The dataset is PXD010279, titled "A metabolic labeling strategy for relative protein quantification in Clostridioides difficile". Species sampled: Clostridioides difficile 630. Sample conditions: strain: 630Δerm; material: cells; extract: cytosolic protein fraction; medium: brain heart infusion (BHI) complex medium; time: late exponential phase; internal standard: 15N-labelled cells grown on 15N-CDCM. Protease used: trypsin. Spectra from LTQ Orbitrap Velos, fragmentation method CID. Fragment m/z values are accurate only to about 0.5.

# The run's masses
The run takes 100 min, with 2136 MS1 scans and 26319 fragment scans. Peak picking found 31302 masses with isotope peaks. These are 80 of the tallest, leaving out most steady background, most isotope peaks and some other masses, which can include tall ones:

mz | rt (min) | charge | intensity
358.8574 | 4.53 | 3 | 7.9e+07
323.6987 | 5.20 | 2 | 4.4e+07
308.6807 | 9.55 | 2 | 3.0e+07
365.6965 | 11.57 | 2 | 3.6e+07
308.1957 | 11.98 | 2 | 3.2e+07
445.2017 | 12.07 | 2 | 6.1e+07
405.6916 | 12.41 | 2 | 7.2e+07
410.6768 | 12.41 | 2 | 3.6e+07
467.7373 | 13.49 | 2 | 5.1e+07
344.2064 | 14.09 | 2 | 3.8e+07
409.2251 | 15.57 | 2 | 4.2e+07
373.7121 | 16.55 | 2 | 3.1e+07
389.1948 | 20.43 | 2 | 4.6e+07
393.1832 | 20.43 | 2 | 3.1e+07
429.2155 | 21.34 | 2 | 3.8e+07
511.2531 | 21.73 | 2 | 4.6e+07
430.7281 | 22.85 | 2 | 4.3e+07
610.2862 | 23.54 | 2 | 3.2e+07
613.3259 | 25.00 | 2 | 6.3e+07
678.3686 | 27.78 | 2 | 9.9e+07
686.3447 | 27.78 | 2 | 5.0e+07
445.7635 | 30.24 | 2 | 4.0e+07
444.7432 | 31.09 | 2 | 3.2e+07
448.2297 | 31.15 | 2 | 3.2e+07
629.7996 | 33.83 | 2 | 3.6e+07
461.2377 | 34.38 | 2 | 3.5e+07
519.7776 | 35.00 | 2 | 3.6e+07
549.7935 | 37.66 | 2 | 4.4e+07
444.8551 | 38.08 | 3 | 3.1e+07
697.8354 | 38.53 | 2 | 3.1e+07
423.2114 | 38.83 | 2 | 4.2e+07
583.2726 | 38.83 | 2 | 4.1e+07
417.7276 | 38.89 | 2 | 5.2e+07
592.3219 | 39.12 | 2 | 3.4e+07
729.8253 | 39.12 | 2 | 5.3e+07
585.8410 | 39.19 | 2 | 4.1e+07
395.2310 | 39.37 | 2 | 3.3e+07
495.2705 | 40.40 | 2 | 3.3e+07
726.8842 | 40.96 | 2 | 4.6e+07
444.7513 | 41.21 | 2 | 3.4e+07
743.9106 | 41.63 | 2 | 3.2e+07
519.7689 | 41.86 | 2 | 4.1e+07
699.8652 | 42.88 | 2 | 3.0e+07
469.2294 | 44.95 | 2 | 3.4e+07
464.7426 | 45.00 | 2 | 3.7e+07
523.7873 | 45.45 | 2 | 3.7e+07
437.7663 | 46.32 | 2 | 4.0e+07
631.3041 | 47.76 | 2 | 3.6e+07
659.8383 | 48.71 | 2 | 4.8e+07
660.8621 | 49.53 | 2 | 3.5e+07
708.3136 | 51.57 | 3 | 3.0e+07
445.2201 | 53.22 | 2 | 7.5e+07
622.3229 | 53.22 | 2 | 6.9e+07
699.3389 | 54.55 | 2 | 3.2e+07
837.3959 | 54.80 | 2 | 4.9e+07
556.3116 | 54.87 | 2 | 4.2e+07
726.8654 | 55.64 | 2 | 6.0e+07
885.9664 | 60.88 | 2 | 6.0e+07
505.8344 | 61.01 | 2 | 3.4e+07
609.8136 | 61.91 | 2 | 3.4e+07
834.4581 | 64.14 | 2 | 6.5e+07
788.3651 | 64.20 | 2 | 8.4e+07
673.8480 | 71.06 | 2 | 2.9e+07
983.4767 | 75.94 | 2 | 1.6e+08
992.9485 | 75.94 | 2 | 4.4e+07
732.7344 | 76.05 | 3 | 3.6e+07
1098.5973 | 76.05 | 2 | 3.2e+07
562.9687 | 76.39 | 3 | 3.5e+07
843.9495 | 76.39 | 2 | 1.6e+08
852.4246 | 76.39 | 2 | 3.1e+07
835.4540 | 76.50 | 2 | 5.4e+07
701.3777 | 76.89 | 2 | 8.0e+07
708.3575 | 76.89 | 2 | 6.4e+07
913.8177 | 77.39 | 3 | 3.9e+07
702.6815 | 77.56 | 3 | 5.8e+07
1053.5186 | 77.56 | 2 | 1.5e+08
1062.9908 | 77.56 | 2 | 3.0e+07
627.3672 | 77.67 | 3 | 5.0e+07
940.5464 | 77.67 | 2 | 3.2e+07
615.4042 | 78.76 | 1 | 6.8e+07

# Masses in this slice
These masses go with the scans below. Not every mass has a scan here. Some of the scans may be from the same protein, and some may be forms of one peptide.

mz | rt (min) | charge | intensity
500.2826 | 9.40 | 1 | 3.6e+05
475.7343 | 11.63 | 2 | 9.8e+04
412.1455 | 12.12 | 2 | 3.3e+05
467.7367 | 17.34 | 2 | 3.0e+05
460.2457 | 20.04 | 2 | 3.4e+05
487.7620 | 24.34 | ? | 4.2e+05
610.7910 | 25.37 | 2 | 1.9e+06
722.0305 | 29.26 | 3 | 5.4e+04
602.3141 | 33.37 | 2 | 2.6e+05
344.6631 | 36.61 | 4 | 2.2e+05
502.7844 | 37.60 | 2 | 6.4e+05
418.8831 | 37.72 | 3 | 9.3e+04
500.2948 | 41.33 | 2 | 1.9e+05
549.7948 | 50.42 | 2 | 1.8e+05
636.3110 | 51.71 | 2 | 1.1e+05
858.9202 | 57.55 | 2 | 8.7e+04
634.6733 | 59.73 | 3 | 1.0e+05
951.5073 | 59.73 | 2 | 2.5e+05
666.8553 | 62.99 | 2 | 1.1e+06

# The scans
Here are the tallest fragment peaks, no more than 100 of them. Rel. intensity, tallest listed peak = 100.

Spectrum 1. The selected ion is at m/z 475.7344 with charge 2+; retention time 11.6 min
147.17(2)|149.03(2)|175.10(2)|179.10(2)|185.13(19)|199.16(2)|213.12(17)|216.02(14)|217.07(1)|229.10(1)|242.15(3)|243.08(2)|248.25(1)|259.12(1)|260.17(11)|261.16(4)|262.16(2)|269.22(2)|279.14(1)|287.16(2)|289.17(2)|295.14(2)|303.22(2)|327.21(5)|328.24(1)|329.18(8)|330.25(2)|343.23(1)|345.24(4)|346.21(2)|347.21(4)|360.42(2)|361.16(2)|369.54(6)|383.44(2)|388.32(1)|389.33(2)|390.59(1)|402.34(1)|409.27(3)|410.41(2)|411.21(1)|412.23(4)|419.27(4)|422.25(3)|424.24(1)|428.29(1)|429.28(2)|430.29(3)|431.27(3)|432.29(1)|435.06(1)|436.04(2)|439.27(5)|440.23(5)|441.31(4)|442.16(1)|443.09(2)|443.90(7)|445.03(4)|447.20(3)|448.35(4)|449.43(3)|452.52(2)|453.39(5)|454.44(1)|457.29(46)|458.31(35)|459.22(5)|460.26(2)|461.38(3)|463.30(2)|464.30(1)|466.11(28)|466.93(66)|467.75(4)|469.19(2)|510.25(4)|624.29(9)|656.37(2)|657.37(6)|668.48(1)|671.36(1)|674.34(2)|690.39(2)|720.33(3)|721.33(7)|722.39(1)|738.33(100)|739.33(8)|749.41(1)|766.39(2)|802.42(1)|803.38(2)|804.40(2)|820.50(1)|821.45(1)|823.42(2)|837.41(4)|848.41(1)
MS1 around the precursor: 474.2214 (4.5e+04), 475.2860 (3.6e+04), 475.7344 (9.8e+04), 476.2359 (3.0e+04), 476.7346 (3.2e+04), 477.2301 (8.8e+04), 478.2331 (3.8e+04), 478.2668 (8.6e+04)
Best candidate: LVNNTM(ox)DK (0.99)
From: Glycosyl transferase (CD630_00190, Q18CA1)
Explained peaks: a2 (185.13) | b2 (213.12) | b3 (327.21) | y3 (409.27) | b4 (441.31) | b4 M+1 (442.16) | prec-H2O(2+) (466.93) | y4 (510.25) | y5 (624.29) | y6-H2O (720.33) | y6-NH3 (721.33) | y6-NH3 M+1 (722.39) | y6 (738.33) | y6 M+1 (739.33) | b7 (804.40) | y7 (837.41)

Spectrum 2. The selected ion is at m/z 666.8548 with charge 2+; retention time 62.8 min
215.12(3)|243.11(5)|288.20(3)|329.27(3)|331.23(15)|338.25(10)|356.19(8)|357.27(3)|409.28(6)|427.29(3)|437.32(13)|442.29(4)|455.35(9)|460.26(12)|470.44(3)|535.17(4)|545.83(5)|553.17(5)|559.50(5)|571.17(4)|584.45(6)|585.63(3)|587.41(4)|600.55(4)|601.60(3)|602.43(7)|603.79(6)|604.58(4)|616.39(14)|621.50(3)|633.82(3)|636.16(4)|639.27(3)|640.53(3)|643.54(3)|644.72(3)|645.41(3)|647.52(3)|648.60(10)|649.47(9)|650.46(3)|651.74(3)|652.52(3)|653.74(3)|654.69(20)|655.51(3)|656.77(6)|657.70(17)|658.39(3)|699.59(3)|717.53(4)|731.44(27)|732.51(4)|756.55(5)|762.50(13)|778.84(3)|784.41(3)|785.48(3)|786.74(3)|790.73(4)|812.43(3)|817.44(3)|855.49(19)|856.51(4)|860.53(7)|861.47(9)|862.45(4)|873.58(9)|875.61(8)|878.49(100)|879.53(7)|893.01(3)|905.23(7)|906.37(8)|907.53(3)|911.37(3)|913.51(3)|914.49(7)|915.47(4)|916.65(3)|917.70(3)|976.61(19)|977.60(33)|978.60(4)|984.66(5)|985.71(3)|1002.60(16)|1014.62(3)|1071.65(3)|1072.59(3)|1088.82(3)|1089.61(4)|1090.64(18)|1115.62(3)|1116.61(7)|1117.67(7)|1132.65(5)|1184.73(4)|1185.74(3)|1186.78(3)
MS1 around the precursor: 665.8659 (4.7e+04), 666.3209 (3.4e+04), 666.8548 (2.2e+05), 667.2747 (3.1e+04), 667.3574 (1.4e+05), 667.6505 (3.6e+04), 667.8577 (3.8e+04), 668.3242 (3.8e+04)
Best candidate: ELLVFDGVEPSK (0.99)
From: Glycosyl transferase (CD630_00190, Q18CA1)
Explained peaks: a2 (215.12) | b2 (243.11) | y3 (331.23) | b3-H2O (338.25) | b3 (356.19) | b4-H2O (437.32) | y4-H2O (442.29) | b4 (455.35) | y4 (460.26) | y5 (559.50) | b5-H2O (584.45) | b5-H2O M+1 (585.63) | b5 (602.43) | y6 (616.39) | prec-H2O(2+) (657.70) | b6 (717.53) | y7 (731.44) | y7 M+1 (732.51) | b8-H2O (855.49) | b8-H2O M+1 (856.51) | y8-H2O (860.53) | y8-NH3 (861.47) | y8-NH3 M+1 (862.45) | b8 (873.58) | y8 (878.49) | y8 M+1 (879.53) | y9 (977.60) | y9 M+1 (978.60) | b9-H2O (984.66) | b9-H2O M+1 (985.71) | b9 (1002.60) | a10 (1071.65) | y10 (1090.64)

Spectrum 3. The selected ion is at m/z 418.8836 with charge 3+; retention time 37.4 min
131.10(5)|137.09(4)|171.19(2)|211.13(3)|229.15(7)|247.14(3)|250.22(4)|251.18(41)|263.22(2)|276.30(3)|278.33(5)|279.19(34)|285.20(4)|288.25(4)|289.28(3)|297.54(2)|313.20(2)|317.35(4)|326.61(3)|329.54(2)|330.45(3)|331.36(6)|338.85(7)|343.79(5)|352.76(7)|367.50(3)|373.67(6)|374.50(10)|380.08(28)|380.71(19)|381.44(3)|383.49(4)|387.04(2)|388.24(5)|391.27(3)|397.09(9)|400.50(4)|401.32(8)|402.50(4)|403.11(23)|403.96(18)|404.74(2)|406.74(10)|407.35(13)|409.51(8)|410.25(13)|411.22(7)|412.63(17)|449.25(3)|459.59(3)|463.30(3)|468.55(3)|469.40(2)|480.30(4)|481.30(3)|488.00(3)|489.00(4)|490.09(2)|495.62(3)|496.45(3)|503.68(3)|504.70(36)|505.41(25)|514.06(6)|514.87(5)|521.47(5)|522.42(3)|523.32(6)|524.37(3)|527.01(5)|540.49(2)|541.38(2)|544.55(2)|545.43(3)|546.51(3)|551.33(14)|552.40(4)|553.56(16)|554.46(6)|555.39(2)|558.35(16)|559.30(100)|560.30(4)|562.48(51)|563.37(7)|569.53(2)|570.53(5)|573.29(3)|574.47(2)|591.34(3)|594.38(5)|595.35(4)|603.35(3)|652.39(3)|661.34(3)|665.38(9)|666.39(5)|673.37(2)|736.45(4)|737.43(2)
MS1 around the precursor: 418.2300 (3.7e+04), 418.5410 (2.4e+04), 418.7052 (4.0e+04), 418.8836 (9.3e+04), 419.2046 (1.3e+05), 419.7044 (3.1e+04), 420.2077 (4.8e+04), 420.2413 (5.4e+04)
Best candidate: MDKDLTYQIK (0.99)
From: Quinolinate synthase (nadA, Q185P4)
Explained peaks: b2 (247.14) | y3 (388.24) | y8(2+) (504.70) | y4 (551.33) | y4 M+1 (552.40) | y9(2+) (562.48) | b5 (603.35) | y5 (652.39)

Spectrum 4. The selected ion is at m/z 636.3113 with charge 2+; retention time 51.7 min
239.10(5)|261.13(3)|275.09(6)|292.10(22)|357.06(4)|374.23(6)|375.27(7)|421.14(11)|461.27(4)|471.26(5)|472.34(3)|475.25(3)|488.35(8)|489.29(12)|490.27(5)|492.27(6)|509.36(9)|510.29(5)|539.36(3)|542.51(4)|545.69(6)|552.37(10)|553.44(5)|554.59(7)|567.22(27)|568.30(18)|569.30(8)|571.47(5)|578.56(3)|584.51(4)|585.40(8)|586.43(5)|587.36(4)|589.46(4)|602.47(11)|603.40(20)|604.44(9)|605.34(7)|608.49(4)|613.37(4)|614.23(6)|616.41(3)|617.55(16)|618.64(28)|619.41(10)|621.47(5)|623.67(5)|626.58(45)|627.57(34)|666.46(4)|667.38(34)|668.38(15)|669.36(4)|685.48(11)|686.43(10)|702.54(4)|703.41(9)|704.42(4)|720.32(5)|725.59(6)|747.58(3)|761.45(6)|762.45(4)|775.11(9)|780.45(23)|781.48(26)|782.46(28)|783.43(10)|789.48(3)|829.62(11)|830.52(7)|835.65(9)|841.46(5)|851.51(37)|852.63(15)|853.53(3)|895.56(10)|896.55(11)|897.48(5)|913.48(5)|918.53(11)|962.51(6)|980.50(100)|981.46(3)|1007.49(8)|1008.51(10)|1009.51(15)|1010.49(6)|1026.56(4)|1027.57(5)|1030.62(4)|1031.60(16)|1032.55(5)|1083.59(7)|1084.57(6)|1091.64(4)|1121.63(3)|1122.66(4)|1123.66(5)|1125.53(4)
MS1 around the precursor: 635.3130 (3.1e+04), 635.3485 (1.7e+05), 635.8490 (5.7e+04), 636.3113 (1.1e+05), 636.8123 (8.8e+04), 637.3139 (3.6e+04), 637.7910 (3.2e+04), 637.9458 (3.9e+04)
Best candidate: YQEALDYLEK (0.99)
From: Glycosyltransferase (CD630_02400, Q18CX6)
Explained peaks: b2-NH3 (275.09) | b2 (292.10) | b3 (421.14) | b4-NH3 (475.25) | b4 (492.27) | y4 (552.37) | b5 (605.34) | y5 (667.38) | y5 M+1 (668.38) | b6 (720.32) | y6 (780.45) | y7 (851.51) | y7 M+1 (852.63) | y8-H2O (962.51) | y8 (980.50) | y8 M+1 (981.46) | b9 (1125.53)

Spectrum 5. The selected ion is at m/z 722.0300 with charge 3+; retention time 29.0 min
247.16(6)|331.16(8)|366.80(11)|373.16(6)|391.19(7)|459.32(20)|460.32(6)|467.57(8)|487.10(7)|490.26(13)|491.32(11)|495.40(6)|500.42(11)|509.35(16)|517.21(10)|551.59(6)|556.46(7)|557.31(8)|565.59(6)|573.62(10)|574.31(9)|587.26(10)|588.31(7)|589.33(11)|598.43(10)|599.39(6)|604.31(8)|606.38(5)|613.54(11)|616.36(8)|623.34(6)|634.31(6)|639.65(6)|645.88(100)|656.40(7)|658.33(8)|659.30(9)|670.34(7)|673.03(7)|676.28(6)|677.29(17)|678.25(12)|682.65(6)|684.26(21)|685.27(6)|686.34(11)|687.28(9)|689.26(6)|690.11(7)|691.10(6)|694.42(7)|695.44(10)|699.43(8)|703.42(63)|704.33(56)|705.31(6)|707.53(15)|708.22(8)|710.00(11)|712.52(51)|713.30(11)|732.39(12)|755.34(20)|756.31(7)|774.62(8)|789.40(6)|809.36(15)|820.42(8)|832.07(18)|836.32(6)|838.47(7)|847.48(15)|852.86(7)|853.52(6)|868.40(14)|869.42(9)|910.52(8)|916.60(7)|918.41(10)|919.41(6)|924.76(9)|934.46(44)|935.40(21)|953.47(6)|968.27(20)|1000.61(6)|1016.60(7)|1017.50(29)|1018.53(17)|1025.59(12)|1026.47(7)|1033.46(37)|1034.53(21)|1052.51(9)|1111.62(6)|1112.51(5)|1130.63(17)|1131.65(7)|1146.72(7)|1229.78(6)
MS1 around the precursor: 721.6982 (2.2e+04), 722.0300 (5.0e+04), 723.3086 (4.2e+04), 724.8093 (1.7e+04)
Best candidate: IDSGKDTSNVIVSDGTDKPSK with an M+1 precursor (0.99)
From: Polysaccharide deacetylase (CD630_27190, Q183F4)
Explained peaks: y3 (331.16) | y7(2+) (366.80) | b4 (373.16) | y4 (459.32) | y4 M+1 (460.32) | b10-H2O(2+) (500.42) | b10(2+) (509.35) | y10(2+) (517.21) | y5 (574.31) | b6 (616.36) | y12(2+) (623.34) | y19(3+) (645.88) | y6-NH3 (658.33) | b7-H2O (699.43) | b14-H2O(2+) (707.53) | y7 (732.39) | y15(2+) (774.62) | y16(2+) (832.07) | y8 (847.48) | b17(2+) (852.86) | b9 (918.41) | b9 M+1 (919.41) | y18(2+) (924.76) | y9 (934.46) | y9 M+1 (935.40) | y19(2+) (968.27) | b10 (1017.50) | b10 M+1 (1018.53) | y20(2+) (1025.59) | y10 (1033.46) | y10 M+1 (1034.53) | b11 (1130.63) | b11 M+1 (1131.65) | y11 (1146.72) | b12 (1229.78)

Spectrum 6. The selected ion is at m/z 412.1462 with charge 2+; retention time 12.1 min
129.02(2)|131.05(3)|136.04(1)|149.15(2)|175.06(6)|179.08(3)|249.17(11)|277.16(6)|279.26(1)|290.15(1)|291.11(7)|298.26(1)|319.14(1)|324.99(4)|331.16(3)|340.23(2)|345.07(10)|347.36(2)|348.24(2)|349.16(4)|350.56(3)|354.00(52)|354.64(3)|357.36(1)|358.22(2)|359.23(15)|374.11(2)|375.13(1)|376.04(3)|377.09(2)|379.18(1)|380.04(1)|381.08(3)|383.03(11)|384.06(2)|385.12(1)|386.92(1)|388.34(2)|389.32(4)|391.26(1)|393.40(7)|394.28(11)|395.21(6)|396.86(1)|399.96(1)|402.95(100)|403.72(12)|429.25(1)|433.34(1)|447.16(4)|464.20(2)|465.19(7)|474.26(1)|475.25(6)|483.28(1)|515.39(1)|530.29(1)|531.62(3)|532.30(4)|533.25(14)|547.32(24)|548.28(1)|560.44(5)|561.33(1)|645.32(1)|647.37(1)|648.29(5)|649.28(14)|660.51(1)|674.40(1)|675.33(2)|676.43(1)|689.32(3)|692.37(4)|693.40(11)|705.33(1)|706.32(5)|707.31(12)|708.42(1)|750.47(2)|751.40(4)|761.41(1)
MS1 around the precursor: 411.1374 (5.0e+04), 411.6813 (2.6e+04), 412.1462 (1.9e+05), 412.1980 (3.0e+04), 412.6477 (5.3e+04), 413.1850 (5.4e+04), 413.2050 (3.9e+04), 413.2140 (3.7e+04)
Best candidate: unknown

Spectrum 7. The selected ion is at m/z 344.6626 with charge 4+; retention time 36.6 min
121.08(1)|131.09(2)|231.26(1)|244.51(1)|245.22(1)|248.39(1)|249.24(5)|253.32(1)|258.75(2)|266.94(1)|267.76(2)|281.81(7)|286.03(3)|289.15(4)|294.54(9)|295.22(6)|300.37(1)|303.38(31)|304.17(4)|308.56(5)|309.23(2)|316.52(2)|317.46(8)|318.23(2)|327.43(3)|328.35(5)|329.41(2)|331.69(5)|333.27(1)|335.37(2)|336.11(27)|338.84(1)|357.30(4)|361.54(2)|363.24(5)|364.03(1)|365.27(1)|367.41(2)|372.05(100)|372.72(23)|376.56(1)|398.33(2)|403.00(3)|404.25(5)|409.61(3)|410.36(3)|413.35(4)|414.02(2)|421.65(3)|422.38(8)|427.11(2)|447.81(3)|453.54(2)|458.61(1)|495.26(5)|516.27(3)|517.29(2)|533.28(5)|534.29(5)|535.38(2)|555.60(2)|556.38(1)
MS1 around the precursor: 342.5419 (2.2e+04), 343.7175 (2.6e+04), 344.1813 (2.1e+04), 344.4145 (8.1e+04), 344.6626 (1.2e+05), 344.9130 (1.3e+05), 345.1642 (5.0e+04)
Best candidate: no reliable match

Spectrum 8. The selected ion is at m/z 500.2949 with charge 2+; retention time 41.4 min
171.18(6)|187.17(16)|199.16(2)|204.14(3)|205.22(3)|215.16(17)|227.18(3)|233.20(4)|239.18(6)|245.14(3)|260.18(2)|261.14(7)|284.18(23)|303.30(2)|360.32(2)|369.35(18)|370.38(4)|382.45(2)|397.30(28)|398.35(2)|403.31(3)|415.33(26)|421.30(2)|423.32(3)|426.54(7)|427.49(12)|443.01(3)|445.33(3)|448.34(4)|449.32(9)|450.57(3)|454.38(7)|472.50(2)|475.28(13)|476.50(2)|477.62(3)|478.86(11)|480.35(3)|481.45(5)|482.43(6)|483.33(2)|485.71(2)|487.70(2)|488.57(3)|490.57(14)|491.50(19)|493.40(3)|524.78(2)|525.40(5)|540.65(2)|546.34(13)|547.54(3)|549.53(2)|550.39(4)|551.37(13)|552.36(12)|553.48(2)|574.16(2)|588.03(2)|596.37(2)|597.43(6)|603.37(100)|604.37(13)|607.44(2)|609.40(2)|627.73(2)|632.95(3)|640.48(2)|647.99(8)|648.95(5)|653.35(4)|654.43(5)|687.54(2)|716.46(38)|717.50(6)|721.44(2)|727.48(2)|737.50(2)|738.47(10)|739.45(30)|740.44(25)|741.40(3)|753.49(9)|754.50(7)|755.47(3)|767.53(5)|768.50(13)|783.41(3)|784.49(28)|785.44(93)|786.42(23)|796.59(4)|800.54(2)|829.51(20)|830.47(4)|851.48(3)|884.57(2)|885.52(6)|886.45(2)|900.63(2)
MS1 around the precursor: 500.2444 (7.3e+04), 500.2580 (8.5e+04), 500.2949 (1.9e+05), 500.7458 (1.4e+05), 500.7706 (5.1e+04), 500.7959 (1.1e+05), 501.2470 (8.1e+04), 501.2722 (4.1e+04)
Best candidate: VALIGAN(deam)GVGK (0.98)
From: ABC-type transport system, ATP-binding protein (CD630_01700, Q18CQ9)
Explained peaks: b2 (171.18) | y2-NH3 (187.17) | y2 (204.14) | b3 (284.18) | y3 (303.30) | y4 (360.32) | a4 (369.35) | b4 (397.30) | b4 M+1 (398.35) | y9(2+) (415.33) | b5 (454.38) | y5 (475.28) | prec-H2O(2+) (491.50) | b6 (525.40) | y6 (546.34) | y6 M+1 (547.54) | y7 (603.37) | y7 M+1 (604.37) | b7 (640.48) | y8 (716.46) | y8 M+1 (717.50) | a9 (768.50) | y9 (829.51) | y9 M+1 (830.47) | y10 (900.63)

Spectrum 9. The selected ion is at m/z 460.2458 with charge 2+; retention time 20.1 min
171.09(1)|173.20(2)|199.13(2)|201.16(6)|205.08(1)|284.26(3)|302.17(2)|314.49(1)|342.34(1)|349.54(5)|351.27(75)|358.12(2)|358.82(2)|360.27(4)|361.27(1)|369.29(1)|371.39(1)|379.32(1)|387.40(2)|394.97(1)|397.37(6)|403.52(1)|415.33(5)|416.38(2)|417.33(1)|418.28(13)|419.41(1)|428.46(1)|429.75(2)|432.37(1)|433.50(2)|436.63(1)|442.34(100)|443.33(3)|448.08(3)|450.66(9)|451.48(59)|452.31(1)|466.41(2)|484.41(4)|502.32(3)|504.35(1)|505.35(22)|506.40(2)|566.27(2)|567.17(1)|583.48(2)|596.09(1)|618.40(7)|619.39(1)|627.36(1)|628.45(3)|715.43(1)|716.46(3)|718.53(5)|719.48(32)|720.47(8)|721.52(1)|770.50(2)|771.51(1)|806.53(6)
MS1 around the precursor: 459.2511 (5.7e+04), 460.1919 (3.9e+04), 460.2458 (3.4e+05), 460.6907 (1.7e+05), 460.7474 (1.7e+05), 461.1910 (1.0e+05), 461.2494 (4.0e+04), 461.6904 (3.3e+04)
Best candidate: ISTLSGGER (0.98)
From: ABC-type transport system, ATP-binding protein (CD630_01700, Q18CQ9)
Explained peaks: a2 (173.20) | b2 (201.16) | b3-H2O (284.26) | y7-H2O(2+) (351.27) | y7(2+) (360.27) | a4 (387.40) | b4-H2O (397.37) | b4 (415.33) | b4 M+1 (416.38) | y4 (418.28) | y4 M+1 (419.41) | prec-H2O(2+) (451.48) | b5-H2O (484.41) | b5 (502.32) | y5 (505.35) | y5 M+1 (506.40) | y6 (618.40) | y6 M+1 (619.39) | y7 (719.48) | y7 M+1 (720.47) | y8 (806.53)

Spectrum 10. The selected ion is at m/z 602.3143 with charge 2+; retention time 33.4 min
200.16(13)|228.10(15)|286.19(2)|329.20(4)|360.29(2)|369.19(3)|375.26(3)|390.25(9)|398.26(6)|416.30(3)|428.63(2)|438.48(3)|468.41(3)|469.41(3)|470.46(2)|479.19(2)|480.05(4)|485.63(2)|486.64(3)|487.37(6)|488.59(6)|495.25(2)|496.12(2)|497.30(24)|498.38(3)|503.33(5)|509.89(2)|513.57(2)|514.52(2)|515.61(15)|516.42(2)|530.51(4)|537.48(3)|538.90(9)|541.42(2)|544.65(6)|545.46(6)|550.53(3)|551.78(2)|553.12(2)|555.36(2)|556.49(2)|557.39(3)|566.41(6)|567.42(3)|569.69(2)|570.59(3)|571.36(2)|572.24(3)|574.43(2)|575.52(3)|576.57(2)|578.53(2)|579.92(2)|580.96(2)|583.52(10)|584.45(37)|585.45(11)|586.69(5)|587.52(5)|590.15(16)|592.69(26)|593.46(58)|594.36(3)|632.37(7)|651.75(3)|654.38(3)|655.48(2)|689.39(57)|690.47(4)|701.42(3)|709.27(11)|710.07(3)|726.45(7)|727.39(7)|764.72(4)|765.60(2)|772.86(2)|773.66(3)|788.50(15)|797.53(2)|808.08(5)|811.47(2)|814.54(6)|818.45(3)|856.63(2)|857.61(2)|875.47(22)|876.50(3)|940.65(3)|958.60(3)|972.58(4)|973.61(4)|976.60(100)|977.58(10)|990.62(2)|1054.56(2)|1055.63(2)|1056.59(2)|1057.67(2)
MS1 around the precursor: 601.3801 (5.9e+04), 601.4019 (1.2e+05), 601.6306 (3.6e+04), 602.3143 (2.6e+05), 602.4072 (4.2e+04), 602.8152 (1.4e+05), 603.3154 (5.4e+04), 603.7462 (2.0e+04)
Best candidate: NITSVGEINEK (0.99)
From: Cell wall binding protein cwp11 (cwp11, Q183N0)
Explained peaks: a2 (200.16) | b2 (228.10) | b3 (329.20) | y3 (390.25) | b4-H2O (398.26) | b4 (416.30) | b5-H2O (497.30) | y4 (503.33) | b6-NH3 (555.36) | prec-H2O(2+) (593.46) | y5 (632.37) | y6 (689.39) | y6 M+1 (690.47) | b7 (701.42) | y7 (788.50) | b8-NH3 (797.53) | b8 (814.54) | y8 (875.47) | y8 M+1 (876.50) | y9-H2O (958.60) | y9 (976.60) | y9 M+1 (977.58)

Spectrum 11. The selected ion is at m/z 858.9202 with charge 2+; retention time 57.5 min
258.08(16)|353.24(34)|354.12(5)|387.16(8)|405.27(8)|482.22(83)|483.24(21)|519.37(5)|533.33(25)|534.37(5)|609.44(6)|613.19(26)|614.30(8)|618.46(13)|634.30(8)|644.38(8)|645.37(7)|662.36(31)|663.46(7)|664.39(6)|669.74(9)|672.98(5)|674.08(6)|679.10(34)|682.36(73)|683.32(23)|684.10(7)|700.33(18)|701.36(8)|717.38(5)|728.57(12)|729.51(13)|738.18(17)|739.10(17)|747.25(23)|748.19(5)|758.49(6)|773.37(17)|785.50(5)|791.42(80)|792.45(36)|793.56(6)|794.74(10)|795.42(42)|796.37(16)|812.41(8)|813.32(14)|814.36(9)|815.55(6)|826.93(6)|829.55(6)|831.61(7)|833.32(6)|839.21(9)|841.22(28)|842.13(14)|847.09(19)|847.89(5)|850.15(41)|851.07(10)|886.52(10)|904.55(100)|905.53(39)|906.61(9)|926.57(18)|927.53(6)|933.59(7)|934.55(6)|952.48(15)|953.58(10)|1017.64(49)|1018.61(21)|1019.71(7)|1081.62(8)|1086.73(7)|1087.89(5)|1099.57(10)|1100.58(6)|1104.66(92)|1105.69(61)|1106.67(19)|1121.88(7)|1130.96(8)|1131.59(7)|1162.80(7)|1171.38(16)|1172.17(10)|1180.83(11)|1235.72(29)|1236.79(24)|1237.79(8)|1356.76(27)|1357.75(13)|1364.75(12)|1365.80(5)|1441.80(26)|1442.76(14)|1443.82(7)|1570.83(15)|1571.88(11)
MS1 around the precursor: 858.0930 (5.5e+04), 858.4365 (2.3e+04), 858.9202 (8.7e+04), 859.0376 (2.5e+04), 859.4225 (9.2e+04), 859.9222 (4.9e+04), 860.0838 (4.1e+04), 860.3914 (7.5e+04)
Best candidate: (pyro)-QIQEMSIIEEKEEK (0.99)
From: ABC-type transport system, ATP-binding protein (CD630_01700, Q18CQ9)
Explained peaks: b3 (353.24) | b3 M+1 (354.12) | y3-H2O (387.16) | y3 (405.27) | b4 (482.22) | b4 M+1 (483.24) | y4 (533.33) | y4 M+1 (534.37) | b5 (613.19) | b5 M+1 (614.30) | y10(2+) (618.46) | y5-H2O (644.38) | y5 (662.36) | y5 M+1 (663.46) | b6-H2O (682.36) | b6 (700.33) | b6 M+1 (701.36) | y6-H2O (773.37) | a7 (785.50) | y6 (791.42) | y6 M+1 (792.45) | b7-H2O (795.42) | b7 (813.32) | b7 M+1 (814.36) | prec-H2O(2+) (850.15) | y7-H2O (886.52) | y7 (904.55) | y7 M+1 (905.53) | b8 (926.57) | b8 M+1 (927.53) | y8 (1017.64) | y8 M+1 (1018.61) | y9-H2O (1086.73) | y9-H2O M+1 (1087.89) | y9 (1104.66) | y9 M+1 (1105.69) | y10 (1235.72) | y10 M+1 (1236.79) | y11 (1364.75) | y11 M+1 (1365.80) | b12 (1441.80) | b12 M+1 (1442.76) | b13 (1570.83) | b13 M+1 (1571.88)

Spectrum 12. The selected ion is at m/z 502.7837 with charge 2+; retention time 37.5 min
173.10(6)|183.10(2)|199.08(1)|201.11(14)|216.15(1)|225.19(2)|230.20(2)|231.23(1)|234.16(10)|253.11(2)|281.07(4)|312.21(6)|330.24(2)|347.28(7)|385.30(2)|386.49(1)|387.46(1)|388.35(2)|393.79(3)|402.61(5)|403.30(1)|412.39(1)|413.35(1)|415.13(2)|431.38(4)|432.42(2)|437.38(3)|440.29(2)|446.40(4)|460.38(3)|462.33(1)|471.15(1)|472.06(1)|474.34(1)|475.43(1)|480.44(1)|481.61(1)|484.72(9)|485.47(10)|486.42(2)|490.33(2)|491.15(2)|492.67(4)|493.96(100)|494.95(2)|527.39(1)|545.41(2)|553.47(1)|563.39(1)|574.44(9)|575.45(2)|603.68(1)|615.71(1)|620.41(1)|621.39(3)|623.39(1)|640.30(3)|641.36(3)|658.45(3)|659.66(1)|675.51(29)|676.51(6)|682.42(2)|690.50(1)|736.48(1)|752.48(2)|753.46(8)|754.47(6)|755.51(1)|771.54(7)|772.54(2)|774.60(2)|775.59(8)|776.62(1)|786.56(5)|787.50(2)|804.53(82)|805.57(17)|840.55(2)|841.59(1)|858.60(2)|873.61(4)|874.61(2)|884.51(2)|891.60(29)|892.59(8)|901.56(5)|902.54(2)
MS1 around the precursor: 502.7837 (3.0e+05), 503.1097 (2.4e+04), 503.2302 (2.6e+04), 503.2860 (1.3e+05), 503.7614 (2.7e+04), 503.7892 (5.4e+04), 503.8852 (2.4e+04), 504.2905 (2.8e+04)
Best candidate: LSETNLLSK (0.99)
From: Glycosyl transferase (CD630_00190, Q18CA1)
Explained peaks: b2-H2O (183.10) | b2 (201.11) | y2 (234.16) | b3-H2O (312.21) | y3 (347.28) | b4 (431.38) | b4 M+1 (432.42) | y8(2+) (446.40) | y4 (460.38) | prec-H2O(2+) (493.96) | y5 (574.44) | y5 M+1 (575.45) | b6-NH3 (641.36) | y6 (675.51) | y6 M+1 (676.51) | b7-H2O (753.46) | b7 (771.54) | b7 M+1 (772.54) | y7-H2O (786.56) | y7 (804.53) | y7 M+1 (805.57) | y8-H2O (873.61) | y8 (891.60) | y8 M+1 (892.59)

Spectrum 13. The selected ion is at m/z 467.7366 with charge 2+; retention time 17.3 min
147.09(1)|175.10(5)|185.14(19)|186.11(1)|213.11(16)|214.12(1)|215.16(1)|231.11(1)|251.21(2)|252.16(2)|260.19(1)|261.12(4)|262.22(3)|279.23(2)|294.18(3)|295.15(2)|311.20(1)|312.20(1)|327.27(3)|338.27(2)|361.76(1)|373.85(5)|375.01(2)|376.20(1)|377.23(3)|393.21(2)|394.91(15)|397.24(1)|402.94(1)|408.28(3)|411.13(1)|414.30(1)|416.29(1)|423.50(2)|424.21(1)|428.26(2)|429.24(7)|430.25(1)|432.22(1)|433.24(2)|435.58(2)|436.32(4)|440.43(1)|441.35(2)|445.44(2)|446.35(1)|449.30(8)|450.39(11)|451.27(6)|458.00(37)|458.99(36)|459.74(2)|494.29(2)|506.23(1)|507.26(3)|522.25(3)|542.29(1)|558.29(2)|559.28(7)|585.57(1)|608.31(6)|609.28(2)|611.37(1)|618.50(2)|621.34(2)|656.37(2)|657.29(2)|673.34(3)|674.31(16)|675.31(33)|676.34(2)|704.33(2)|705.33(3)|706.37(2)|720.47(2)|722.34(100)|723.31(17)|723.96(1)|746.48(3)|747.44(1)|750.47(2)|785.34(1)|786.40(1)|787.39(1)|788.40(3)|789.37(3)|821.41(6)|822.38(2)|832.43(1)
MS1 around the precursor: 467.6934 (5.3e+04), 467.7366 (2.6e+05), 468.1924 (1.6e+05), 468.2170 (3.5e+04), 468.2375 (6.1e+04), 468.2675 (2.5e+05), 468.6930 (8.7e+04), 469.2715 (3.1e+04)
Compared with scan 1, the neutral mass is about 16.00 Da lighter. Recurring here: scan 1's b2 and b3. Moved by the same mass: that scan's b7 to 788.40, y3 to 393.21, y4 to 494.29, y5 to 608.31, y6 to 722.34.
Best candidate: LVNNTMDK (0.99)
From: Glycosyl transferase (CD630_00190, Q18CA1)
Explained peaks: a2 (185.14) | b2 (213.11) | y2 (262.22) | b3 (327.27) | y3 (393.21) | y4 (494.29) | y5 (608.31) | y5 M+1 (609.28) | b6-NH3 (656.37) | b6 (673.34) | y6-NH3 (705.33) | y6-NH3 M+1 (706.37) | y6 (722.34) | y6 M+1 (723.31) | b7 (788.40) | y7 (821.41) | y7 M+1 (822.38)

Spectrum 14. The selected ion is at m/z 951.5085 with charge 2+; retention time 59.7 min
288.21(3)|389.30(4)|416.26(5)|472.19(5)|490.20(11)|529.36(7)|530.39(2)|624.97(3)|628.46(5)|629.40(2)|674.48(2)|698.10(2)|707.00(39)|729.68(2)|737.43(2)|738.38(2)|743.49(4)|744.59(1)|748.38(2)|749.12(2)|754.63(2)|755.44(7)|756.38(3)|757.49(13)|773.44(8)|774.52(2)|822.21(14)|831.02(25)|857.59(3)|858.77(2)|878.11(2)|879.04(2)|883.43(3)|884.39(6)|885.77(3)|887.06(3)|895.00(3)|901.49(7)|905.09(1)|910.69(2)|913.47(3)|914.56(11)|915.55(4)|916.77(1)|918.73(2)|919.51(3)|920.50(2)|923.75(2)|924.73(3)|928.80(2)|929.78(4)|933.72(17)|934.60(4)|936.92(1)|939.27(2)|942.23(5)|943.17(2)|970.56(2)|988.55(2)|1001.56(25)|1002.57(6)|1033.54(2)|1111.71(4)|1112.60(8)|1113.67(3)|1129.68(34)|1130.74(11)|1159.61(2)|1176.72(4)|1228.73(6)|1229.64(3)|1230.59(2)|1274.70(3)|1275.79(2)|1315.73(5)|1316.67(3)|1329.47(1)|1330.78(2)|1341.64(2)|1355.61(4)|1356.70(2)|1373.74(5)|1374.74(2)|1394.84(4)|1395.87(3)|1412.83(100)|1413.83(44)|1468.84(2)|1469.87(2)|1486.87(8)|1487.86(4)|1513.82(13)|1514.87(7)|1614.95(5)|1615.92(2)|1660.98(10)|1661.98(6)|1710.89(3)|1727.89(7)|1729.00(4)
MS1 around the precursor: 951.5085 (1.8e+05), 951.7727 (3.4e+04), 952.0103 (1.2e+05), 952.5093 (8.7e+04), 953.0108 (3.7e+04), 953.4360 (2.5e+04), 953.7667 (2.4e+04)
Best candidate: IQFTPSVQSGNDVLQIR (0.99)
From: ABC-type transport system, ATP-binding protein (CD630_01700, Q18CQ9)
Explained peaks: y2 (288.21) | b3 (389.30) | y3 (416.26) | b4-H2O (472.19) | b4 (490.20) | y4 (529.36) | y4 M+1 (530.39) | y5 (628.46) | y5 M+1 (629.40) | y13(2+) (707.00) | y6 (743.49) | y6 M+1 (744.59) | b7-H2O (755.44) | y14(2+) (757.49) | b7 (773.44) | b7 M+1 (774.52) | y15-H2O(2+) (822.21) | y15(2+) (831.02) | y7 (857.59) | y7 M+1 (858.77) | b8-H2O (883.43) | b8-NH3 (884.39) | y16(2+) (895.00) | b8 (901.49) | y8 (914.56) | y8 M+1 (915.55) | b9-H2O (970.56) | b9 (988.55) | y9 (1001.56) | y9 M+1 (1002.57) | y10-NH3 (1112.60) | y10-NH3 M+1 (1113.67) | y10 (1129.68) | y10 M+1 (1130.74) | b11 (1159.61) | y11 (1228.73) | y11 M+1 (1229.64) | b12 (1274.70) | b12 M+1 (1275.79) | y12 (1315.73) | y12 M+1 (1316.67) | b13-H2O (1355.61) | b13 (1373.74) | b13 M+1 (1374.74) | y13-H2O (1394.84) | y13-H2O M+1 (1395.87) | y13 (1412.83) | y13 M+1 (1413.83) | b14-H2O (1468.84) | b14-NH3 (1469.87) | b14 (1486.87) | b14 M+1 (1487.86) | y14 (1513.82) | y14 M+1 (1514.87) | b15 (1614.95) | b15 M+1 (1615.92) | y15 (1660.98) | y15 M+1 (1661.98) | b16-NH3 (1710.89) | b16 (1727.89) | b16 M+1 (1729.00)

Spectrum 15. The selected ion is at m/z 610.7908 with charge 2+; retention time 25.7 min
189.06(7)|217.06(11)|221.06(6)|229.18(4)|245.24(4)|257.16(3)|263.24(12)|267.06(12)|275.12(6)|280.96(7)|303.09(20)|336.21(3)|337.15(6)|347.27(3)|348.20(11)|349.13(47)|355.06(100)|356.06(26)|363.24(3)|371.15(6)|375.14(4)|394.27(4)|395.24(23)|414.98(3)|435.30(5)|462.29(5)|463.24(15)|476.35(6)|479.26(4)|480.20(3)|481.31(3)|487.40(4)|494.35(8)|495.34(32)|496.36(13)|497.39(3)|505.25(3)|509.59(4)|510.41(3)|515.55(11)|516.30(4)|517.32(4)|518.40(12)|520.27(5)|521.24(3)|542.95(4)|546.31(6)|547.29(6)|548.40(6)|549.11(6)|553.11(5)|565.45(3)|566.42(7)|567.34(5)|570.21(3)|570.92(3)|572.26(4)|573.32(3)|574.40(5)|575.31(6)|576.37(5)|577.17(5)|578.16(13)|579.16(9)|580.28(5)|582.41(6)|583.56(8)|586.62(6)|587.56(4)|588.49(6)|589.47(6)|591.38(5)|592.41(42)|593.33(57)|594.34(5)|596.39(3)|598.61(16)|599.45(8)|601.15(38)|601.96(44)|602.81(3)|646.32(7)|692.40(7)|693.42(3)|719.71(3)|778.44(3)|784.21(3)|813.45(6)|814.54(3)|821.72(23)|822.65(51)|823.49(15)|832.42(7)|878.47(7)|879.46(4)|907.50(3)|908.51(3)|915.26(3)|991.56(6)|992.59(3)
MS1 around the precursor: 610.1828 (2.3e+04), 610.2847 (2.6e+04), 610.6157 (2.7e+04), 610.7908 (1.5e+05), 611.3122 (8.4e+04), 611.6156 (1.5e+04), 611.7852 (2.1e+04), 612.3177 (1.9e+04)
Best candidate: no confident match

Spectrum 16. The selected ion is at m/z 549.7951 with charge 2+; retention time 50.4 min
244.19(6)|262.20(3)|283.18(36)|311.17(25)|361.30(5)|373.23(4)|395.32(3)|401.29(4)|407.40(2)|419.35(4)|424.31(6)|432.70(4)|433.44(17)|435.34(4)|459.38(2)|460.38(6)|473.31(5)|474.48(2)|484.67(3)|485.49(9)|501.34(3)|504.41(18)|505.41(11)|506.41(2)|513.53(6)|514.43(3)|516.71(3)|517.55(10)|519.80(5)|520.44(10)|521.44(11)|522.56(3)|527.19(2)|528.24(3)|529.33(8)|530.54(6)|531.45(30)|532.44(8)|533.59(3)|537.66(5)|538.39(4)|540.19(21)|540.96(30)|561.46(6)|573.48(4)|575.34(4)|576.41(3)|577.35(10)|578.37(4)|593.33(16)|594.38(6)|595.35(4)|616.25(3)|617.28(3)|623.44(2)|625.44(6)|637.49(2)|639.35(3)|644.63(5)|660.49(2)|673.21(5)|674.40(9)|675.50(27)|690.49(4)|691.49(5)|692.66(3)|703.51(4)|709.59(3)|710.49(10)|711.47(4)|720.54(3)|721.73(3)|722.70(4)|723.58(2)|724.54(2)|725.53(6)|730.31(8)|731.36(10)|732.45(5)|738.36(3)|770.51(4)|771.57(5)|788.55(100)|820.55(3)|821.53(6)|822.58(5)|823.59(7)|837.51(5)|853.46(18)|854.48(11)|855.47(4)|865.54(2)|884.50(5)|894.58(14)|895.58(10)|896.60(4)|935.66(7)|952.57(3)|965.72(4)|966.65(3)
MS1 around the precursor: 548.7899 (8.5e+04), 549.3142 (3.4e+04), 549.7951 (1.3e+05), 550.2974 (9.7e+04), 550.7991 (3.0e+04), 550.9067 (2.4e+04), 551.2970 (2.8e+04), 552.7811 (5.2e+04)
Best candidate: YFLNTVVDK (0.99)
From: ABC-type transport system, ATP-binding protein (CD630_01700, Q18CQ9)
Explained peaks: y2 (262.20) | a2 (283.18) | b2 (311.17) | y3 (361.30) | b3 (424.31) | y4 (460.38) | b4-H2O (520.44) | b4-NH3 (521.44) | b4-NH3 M+1 (522.56) | b4 (538.39) | prec-H2O(2+) (540.96) | y5 (561.46) | b5 (639.35) | y6 (675.50) | a6 (710.49) | b6-H2O (720.54) | b6 (738.36) | y7-H2O (770.51) | y7 (788.55) | b7 (837.51) | b8 (952.57)

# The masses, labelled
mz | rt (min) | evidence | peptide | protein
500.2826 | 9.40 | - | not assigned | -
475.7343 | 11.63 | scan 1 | LVNNTM(ox)DK | Glycosyl transferase (Q18CA1)
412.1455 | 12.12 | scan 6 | not assigned | -
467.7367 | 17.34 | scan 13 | LVNNTMDK | Glycosyl transferase (Q18CA1)
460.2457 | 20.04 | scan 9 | ISTLSGGER | ABC-type transport system, ATP-binding protein (Q18CQ9)
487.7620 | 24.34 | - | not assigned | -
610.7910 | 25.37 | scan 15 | not assigned | -
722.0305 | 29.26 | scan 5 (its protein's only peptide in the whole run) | IDSGKDTSNVIVSDGTDKPSK with an M+1 precursor | Polysaccharide deacetylase (Q183F4) (rests on one peptide)
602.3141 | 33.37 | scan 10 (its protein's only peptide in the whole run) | NITSVGEINEK | cwp11 (rests on one peptide)
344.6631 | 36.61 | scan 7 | not assigned | -
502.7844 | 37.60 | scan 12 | LSETNLLSK | Glycosyl transferase (Q18CA1)
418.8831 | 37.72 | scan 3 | MDKDLTYQIK | nadA
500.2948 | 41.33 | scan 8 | VALIGAN(deam)GVGK | ABC-type transport system, ATP-binding protein (Q18CQ9)
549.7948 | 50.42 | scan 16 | YFLNTVVDK | ABC-type transport system, ATP-binding protein (Q18CQ9)
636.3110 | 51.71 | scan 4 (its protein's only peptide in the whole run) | YQEALDYLEK | Glycosyltransferase (Q18CX6) (rests on one peptide)
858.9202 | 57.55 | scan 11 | (pyro)-QIQEMSIIEEKEEK | ABC-type transport system, ATP-binding protein (Q18CQ9)
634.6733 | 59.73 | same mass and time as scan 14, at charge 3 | IQFTPSVQSGNDVLQIR | ABC-type transport system, ATP-binding protein (Q18CQ9)
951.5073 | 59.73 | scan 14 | IQFTPSVQSGNDVLQIR | ABC-type transport system, ATP-binding protein (Q18CQ9)
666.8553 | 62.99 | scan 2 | ELLVFDGVEPSK | Glycosyl transferase (Q18CA1)

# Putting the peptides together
- Scans 1, 2, 12 and 13: 3 peptides of Glycosyl transferase (CD630_00190, Q18CA1). These scans cover residues 47-54, 77-85 and 188-199 of its 401 residues.
- Scans 8, 9, 11, 14 and 16: 5 peptides of ABC-type transport system, ATP-binding protein (CD630_01700, Q18CQ9). These scans cover residues 320-336, 361-371, 447-455, 507-515 and 540-553 of its 637 residues.